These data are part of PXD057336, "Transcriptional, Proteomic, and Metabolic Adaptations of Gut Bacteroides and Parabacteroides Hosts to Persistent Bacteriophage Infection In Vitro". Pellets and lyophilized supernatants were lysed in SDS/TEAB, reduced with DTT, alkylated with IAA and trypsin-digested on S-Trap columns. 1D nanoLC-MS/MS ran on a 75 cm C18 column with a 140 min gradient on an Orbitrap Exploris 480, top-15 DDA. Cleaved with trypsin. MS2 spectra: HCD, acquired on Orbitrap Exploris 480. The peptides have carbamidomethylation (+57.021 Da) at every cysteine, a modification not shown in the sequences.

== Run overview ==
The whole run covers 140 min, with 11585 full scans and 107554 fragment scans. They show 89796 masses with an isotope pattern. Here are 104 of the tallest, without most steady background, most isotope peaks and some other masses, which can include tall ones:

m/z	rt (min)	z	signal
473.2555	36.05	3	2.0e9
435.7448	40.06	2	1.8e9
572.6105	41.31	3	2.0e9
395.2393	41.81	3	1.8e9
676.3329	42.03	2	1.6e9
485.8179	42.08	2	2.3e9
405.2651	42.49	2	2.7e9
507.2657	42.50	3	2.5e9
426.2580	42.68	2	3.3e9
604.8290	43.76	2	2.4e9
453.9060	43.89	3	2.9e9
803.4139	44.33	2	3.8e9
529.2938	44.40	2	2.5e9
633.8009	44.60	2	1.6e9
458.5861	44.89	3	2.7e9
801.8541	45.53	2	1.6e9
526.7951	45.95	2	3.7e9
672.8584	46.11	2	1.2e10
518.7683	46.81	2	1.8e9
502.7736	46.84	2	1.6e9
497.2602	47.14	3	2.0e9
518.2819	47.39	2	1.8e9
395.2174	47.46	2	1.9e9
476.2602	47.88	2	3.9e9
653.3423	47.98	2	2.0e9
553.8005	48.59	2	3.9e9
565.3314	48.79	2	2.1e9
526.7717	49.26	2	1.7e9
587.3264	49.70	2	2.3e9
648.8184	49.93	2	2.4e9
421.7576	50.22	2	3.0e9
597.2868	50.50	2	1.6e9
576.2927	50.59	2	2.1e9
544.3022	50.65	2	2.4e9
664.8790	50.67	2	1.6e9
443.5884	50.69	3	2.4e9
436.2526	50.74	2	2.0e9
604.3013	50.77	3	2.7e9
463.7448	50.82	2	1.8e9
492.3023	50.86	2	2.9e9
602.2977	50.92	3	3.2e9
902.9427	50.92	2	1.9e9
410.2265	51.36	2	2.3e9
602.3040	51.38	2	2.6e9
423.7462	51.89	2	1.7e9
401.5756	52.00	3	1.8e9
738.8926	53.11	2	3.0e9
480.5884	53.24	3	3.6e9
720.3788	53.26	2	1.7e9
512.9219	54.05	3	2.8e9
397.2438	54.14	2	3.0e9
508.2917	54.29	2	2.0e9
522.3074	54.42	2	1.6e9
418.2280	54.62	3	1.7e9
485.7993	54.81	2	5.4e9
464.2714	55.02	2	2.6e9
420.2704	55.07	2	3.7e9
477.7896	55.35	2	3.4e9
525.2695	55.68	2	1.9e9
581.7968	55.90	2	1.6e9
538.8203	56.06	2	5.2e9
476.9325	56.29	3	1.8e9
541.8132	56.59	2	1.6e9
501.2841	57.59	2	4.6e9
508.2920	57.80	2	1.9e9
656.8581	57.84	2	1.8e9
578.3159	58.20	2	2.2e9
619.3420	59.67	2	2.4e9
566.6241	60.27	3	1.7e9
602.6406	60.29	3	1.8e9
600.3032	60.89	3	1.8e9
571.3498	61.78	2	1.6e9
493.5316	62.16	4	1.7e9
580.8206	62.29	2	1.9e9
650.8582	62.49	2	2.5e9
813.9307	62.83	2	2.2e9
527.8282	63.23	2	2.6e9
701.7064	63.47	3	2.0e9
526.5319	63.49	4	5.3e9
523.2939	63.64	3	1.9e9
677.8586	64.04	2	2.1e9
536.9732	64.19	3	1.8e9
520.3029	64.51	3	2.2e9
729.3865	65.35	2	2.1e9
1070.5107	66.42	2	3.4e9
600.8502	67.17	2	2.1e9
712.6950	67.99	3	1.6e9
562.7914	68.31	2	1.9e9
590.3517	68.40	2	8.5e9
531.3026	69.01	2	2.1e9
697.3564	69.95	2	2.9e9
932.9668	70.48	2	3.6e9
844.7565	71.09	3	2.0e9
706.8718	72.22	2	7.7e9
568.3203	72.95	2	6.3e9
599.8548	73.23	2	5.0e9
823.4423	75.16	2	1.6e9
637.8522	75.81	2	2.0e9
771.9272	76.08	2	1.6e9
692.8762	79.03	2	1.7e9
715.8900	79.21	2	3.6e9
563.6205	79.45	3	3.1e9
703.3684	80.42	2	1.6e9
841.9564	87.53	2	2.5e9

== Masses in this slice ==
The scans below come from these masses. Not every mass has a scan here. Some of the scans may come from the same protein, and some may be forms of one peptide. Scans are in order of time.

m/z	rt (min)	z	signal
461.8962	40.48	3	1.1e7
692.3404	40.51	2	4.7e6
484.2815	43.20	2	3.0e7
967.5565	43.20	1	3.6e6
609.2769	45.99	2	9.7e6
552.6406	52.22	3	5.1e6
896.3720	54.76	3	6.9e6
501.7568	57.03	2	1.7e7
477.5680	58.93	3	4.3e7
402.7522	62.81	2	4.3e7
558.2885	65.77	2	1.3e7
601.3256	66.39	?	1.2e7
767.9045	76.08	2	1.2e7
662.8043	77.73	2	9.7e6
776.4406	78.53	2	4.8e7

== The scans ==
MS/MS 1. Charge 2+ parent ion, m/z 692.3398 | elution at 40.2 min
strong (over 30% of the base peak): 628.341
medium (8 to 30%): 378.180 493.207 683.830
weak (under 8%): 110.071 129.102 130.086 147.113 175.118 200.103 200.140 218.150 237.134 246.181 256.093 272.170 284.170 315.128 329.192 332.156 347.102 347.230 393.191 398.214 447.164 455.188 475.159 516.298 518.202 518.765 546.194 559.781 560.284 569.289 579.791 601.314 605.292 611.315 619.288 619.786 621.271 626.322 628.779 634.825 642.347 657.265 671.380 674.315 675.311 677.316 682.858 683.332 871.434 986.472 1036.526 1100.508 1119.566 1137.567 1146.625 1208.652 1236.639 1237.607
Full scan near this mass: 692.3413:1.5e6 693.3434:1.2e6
Matched peaks:
mz,ion
147.113,y1
284.170,y2
398.214,y3
634.825,y11++
871.434,b8
986.472,b9
1100.508,b10
619.288,b11++
129.102,y1-H2O
130.086,y1-NH3
626.322,y11-NH3++
683.332,parent-H2O++
683.830,parent-NH3++
110.071,Imm-H
619.786,b11++ isotope
Top candidate: DALRGPFNDNHK
Certainty: highly likely, 90%

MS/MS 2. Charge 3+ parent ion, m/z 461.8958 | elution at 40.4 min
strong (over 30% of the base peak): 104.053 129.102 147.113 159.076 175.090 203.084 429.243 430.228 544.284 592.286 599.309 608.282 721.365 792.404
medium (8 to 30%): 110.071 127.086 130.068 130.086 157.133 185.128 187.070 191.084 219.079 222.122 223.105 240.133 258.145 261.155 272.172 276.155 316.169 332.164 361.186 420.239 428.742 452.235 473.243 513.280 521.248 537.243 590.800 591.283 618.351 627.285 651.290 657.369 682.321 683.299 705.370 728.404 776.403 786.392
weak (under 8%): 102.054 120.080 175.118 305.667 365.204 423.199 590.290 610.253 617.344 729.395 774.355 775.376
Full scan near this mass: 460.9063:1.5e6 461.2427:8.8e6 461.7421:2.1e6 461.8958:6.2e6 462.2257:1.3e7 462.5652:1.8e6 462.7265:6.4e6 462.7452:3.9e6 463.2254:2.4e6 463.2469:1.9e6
Matched peaks:
mz,ion
147.113,y1
627.285,y5
774.355,y6
599.309,y10++
187.070,b2
513.280,b5
305.667,b6++
129.102,y1-H2O
130.086,y1-NH3
610.253,y5-NH3
590.800,y10-NH3++
159.076,a2
110.071,Imm-H
120.080,Imm-F
Top candidate: DALRGPFNDNHK
Certainty: highly likely, 90%
Probable co-eluting peptide: MAIANTM[Oxidation]R, 2+, precursor 462.23. Ions: y1 175.118, b2 203.084, b3 316.169, y3 423.199, y4 537.243, y5 608.282, y6 721.365, y7 792.404

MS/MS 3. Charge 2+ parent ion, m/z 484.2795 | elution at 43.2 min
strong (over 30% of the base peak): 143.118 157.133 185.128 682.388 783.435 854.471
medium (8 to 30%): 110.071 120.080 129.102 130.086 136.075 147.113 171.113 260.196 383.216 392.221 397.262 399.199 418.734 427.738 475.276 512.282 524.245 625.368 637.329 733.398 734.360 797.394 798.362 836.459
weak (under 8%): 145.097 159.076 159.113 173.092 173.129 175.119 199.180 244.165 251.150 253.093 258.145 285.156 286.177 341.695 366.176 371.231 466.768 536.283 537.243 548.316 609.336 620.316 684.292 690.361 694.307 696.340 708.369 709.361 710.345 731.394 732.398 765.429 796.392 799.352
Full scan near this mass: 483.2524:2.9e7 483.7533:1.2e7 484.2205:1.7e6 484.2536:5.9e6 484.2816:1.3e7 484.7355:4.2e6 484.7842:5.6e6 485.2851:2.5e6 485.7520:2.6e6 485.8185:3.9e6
Matched peaks:
mz,ion
147.113,y1
260.196,y2
512.282,y4
625.368,y5
682.388,y6
341.695,y6++
783.435,y7
392.221,y7++
854.471,y8
427.738,y8++
185.128,b2
286.177,b3
708.369,b7
129.102,y1-H2O
130.086,y1-NH3
765.429,y7-H2O
383.216,y7-H2O++
836.459,y8-H2O
418.734,y8-H2O++
690.361,b7-H2O
157.133,a2
475.276,parent-H2O++
143.118,int GI-CO
145.097,int AT-CO
159.076,int TG
171.113,int GI
173.092,int AT
251.150,int HL
253.093,int DH
366.176,int IDH
110.071,Imm-H
Top candidate: LATGIDHLK
Certainty: almost certain, 99%

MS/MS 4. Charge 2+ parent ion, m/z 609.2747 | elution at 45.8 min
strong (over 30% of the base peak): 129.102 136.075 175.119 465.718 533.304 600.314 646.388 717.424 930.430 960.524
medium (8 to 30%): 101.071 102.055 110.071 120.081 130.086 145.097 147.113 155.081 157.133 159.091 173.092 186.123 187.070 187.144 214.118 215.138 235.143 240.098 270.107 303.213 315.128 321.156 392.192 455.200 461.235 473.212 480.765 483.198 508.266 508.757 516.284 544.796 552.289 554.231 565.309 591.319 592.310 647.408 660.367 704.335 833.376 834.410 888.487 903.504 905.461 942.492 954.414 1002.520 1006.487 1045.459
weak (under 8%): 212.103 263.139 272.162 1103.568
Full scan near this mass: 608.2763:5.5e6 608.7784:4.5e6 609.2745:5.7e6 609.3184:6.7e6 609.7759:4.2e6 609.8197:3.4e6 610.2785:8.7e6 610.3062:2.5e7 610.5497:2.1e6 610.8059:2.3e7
Matched peaks:
mz,ion
147.113,y1
461.235,y4
704.335,y6
833.376,y7
930.430,y8
465.718,y8++
1045.459,y9
173.092,b2
129.102,y1-H2O
130.086,y1-NH3
155.081,b2-H2O
270.107,b3-H2O
145.097,a2
101.071,Imm-Q
102.055,Imm-E
159.091,Imm-W
Top candidate: ATDPEGWAQDK
Certainty: almost certain, 99%
Probable co-eluting peptide: EGAGWALTEKR, 2+, precursor 609.32. Ions: y1 175.119, b2 187.070, y2 303.213, b4 315.128, y4 533.304, y5 646.388, y6 717.424, y7 903.504, y8 960.524

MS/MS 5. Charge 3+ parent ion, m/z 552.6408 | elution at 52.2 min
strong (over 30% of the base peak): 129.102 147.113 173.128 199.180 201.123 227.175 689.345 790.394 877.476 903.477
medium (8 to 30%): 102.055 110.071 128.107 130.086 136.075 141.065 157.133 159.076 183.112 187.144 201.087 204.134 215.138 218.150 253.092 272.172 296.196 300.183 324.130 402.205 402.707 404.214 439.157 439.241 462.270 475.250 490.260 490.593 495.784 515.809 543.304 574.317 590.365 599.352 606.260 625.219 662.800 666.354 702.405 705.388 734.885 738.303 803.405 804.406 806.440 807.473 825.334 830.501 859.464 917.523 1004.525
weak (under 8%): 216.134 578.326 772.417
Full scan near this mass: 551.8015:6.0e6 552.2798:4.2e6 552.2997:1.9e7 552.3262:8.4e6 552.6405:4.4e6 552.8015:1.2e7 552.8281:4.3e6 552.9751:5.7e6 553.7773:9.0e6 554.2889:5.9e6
Matched peaks:
mz,ion
147.113,y1
218.150,y2
599.352,y6
300.183,y6++
129.102,y1-H2O
130.086,y1-NH3
201.123,y2-NH3
Top candidate: IKDKWLGDTPGINAK
Certainty: about even, 60%
Probable co-eluting peptide: VTITDVAAEGK, 2+, precursor 552.30. Ions: y2 204.134, y4 404.214, y5 475.250, y6 574.317, y7 689.345, y8 790.394, y9 903.477, y10 1004.525

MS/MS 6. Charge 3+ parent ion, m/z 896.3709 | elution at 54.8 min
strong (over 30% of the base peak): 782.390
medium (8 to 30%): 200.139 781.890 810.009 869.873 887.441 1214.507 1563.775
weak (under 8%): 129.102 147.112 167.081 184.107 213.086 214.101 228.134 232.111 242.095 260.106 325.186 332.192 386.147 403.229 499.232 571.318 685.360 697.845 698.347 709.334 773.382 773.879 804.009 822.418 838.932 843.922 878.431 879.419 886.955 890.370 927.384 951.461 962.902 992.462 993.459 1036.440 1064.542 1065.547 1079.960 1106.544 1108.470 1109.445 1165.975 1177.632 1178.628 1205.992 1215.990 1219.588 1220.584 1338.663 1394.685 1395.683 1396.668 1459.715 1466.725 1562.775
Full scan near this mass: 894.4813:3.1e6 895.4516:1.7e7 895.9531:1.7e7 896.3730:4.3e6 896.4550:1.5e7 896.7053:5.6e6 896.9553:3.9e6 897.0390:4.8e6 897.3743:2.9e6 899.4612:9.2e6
Matched peaks:
mz,ion
869.873,y16++
927.384,y17++
962.902,y18++
1036.440,y19++
1079.960,y20++
1108.470,y21++
1165.975,y22++
1214.507,y23++
810.009,y23+++
260.106,b2
1205.992,y23-NH3++
242.095,b2-H2O
232.111,a2
890.370,parent-H2O+++
Top candidate: QMPDGSFADGSACGNETASNRPMMR
Certainty: highly likely, 90%
Probable co-eluting peptide: NLPAGCILEHNPAAGQK, 2+, precursor 895.45. Ions: y1 147.112, b2 228.134, b3 325.186, y3 332.192, y4 403.229, y6 571.318, y7 685.360, y8 822.418, y9 951.461, y10 1064.542, y11 1177.632, b11 1219.588, y13 1394.685, y15 1562.775

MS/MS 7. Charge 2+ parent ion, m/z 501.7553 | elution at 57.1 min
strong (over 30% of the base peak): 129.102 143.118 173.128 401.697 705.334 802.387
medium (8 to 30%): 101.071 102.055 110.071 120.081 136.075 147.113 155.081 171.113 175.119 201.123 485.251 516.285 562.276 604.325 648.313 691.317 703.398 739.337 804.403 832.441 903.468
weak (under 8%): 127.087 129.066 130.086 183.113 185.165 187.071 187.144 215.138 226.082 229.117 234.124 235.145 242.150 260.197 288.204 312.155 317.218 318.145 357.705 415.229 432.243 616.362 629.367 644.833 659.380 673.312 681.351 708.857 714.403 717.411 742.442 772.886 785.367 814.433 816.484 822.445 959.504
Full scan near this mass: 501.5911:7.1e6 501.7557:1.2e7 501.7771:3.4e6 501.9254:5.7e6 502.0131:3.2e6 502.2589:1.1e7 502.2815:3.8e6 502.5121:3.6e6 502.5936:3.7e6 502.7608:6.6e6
Matched peaks:
mz,ion
175.119,y1
485.251,y3
648.313,y4
705.334,y5
802.387,y6
401.697,y6++
201.123,b2
785.367,y6-NH3
183.113,b2-H2O
173.128,a2
127.087,int PG-CO
155.081,int PG
318.145,int PGY
120.081,Imm-F
136.075,Imm-Y
Top candidate: TVPGYFYR
Certainty: almost certain, 99%
Probable co-eluting peptide: ENDIKVIECNLR, 3+, precursor 501.59. Ions: y2 288.204, y4 562.276, y5 691.317, y6 804.403, y7 903.468

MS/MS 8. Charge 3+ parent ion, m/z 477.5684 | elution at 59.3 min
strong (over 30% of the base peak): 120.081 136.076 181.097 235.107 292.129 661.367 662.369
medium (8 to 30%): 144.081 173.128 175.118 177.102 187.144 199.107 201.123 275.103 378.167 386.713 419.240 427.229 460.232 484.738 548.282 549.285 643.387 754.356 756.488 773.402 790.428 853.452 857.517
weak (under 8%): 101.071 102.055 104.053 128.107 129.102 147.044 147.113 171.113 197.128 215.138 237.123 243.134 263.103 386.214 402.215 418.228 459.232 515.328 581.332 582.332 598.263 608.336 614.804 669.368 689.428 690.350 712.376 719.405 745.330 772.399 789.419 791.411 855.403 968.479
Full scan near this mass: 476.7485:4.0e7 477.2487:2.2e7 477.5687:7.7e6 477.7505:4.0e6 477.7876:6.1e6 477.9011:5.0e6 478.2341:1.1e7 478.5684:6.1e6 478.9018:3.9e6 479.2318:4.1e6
Matched peaks:
mz,ion
147.113,y1
582.332,y5
669.368,y6
853.452,y8
427.229,y8++
968.479,y9
484.738,y9++
263.103,b2
129.102,y1-H2O
418.228,y8-H2O++
235.107,a2
101.071,Imm-Q
120.081,Imm-F
Top candidate: DFSIDPSSGIQHK
Certainty: almost certain, 99%

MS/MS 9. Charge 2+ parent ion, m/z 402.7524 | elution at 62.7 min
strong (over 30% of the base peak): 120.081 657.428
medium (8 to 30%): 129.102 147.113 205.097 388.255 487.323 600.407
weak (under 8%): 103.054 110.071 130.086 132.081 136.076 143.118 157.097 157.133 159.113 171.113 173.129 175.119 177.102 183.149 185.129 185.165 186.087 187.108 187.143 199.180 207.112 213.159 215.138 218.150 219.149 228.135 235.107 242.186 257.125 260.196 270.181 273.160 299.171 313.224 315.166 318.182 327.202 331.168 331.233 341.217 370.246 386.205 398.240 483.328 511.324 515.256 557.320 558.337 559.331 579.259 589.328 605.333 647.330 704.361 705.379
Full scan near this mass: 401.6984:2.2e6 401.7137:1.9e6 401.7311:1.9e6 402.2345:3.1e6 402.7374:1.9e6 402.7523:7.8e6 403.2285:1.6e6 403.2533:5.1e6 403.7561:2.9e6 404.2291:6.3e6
Matched peaks:
mz,ion
147.113,y1
260.196,y2
331.233,y3
388.255,y4
487.323,y5
600.407,y6
657.428,y7
205.097,b2
318.182,b3
129.102,y1-H2O
130.086,y1-NH3
242.186,y2-H2O
313.224,y3-H2O
370.246,y4-H2O
177.102,a2
143.118,int GI-CO
157.097,int VG
157.133,int AI-CO
171.113,int GI
185.129,int AI
185.165,int IV-CO
213.159,int IV
228.135,int VGA
270.181,int GIV
327.202,int GIVG
341.217,int IVGA
120.081,Imm-F
Top candidate: FGIVGAIK
Certainty: almost certain, 99%

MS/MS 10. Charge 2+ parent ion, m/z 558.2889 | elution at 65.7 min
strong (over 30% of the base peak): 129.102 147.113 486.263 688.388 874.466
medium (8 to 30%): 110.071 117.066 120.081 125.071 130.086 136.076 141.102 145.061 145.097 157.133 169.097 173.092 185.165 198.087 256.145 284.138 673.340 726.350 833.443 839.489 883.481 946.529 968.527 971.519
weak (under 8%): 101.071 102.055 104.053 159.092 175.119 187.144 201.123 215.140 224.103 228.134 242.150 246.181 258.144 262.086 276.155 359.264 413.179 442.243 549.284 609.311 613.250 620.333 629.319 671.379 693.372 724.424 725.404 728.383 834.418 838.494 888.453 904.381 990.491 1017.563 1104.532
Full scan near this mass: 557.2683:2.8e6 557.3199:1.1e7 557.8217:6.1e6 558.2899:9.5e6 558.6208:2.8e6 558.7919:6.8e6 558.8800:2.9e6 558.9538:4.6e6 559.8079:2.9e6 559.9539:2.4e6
Matched peaks:
mz,ion
147.113,y1
246.181,y2
359.264,y3
688.388,y6
874.466,y7
971.519,y8
486.263,y8++
145.061,b2
129.102,y1-H2O
130.086,y1-NH3
224.103,b3-H2O
117.066,a2
549.284,parent-H2O++
256.145,int PW-CO
284.138,int PW
413.179,int PWE
726.350,int PWEAEL
102.055,Imm-E
159.092,Imm-W
Top candidate: GSPWEAELVK
Certainty: highly likely, 95%

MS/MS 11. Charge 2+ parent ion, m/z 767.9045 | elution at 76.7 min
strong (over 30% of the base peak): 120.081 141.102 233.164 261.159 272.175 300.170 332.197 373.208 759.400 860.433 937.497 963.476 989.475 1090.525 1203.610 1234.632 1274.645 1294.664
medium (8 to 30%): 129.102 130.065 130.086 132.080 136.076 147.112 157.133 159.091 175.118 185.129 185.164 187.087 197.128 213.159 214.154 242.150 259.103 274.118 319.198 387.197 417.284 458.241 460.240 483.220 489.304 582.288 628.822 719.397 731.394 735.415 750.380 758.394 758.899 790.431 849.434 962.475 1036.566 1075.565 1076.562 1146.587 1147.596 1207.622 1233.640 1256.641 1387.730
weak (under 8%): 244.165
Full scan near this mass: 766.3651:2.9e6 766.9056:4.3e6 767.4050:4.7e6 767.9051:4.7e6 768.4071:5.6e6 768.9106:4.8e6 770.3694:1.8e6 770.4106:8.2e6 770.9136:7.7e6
Matched peaks:
mz,ion
147.112,y1
373.208,y3
460.240,y4
731.394,y7
860.433,y8
989.475,y9
1090.525,y10
1203.610,y11
1274.645,y12
1387.730,y13
261.159,b2
332.197,b3
962.475,b9
1075.565,b10
129.102,y1-H2O
130.086,y1-NH3
1256.641,y12-H2O
628.822,y12-H2O++
233.164,a2
758.899,parent-H2O++
157.133,int LA-CO
185.129,int LA
120.081,Imm-F
Top candidate: FLALTEEGTLSPEK
Certainty: almost certain, 99%
Probable co-eluting peptide: IWSALNETEGLTAK, 2+, precursor 766.90. Ions: b2 300.170, y3 319.198, b4 458.241, y5 489.304, y7 719.397

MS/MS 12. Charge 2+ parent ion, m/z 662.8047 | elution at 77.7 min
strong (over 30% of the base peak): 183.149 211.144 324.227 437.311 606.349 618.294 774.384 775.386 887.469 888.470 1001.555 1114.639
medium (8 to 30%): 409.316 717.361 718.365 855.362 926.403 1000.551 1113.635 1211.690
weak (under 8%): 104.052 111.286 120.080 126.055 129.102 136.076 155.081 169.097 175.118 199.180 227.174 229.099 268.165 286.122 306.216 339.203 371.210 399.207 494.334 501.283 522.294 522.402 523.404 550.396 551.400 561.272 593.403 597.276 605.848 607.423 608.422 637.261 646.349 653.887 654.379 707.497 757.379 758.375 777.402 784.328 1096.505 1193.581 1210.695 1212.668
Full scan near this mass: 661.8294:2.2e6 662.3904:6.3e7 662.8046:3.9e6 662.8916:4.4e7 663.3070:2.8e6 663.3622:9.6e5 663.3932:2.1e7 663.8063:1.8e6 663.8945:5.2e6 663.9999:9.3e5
Matched peaks:
mz,ion
175.118,y1
637.261,y5
784.328,y6
855.362,y7
926.403,y8
1096.505,y10
1193.581,y11
597.276,y11++
229.099,b2
286.122,b3
399.207,b4
775.386,b8
757.379,b8-H2O
371.210,a4
104.052,Imm-M
120.080,Imm-F
Top candidate: MPGIAAFSDEMR
Certainty: almost certain, 99%
Probable co-eluting peptide: IPILLGVGGNNTR, 2+, precursor 662.39. Ions: b2 211.144, b3 324.227, b4 437.311, b5 550.396, y5 561.272, y6 618.294, y7 717.361, y8 774.384, y9 887.469, y10 1000.551, y11 1113.635, y12 1210.695

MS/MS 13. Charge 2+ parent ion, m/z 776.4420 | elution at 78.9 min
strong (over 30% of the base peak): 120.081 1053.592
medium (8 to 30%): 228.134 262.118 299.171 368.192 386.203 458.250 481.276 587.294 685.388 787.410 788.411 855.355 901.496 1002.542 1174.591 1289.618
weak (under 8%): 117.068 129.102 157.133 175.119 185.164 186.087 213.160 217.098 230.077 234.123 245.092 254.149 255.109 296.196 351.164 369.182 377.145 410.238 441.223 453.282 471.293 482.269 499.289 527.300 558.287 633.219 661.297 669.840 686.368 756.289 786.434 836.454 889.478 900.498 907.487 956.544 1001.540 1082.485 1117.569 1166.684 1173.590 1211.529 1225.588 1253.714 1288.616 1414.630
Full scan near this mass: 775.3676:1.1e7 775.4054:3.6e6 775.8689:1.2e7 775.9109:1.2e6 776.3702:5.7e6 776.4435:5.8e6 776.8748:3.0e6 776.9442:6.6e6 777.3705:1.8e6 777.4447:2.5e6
Matched peaks:
mz,ion
685.388,y6
786.434,y7
956.544,y9
1053.592,y10
527.300,y10++
1166.684,y11
1253.714,y12
228.134,b2
299.171,b3
386.203,b4
499.289,b5
129.102,y1-H2O
368.192,b4-H2O
369.182,b4-NH3
481.276,b5-H2O
471.293,a5
Top candidate: LNASIPGITPQELAK
Certainty: almost certain, 99%
Probable co-eluting peptide: FNDGDTITVEPWR, 2+, precursor 775.36. Ions: y1 175.119, b2 262.118, b3 377.145, y3 458.250, y4 587.294, y6 787.410, y7 900.498, y8 1001.540, y10 1173.590, y11 1288.616

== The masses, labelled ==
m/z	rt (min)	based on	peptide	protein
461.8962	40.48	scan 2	DALRGPFNDNHK	pulA
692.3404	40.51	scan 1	DALRGPFNDNHK	pulA
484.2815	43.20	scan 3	LATGIDHLK	pulA
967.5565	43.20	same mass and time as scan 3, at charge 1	LATGIDHLK	pulA
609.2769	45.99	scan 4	ATDPEGWAQDK	pulA
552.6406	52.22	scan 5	IKDKWLGDTPGINAK (uncertain)	pulA, if the peptide is right
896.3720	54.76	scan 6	QMPDGSFADGSACGNETASNRPMMR	pulA
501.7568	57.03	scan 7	TVPGYFYR	pulA
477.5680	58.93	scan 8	DFSIDPSSGIQHK	pulA
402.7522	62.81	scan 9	FGIVGAIK	pulA
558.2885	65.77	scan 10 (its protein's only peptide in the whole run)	GSPWEAELVK	DUF2007 domain-containing protein (A0A139KUC2) (rests on one peptide)
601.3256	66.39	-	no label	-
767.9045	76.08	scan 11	FLALTEEGTLSPEK	pulA
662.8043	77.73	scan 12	MPGIAAFSDEMR	pulA
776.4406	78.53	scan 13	LNASIPGITPQELAK	pulA

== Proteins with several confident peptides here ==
- Scans 1, 2, 3, 4, 6, 7, 8, 9, 11, 12 and 13: 10 peptides of Type I pullulanase (pulA, A0AAQ0RT11, Bacteroides intestinalis). These scans cover residues 137-147, 166-178, 181-203, 295-327, 401-424, 440-447 and 486-500 of its 665 residues. Scan 5 may belong here too.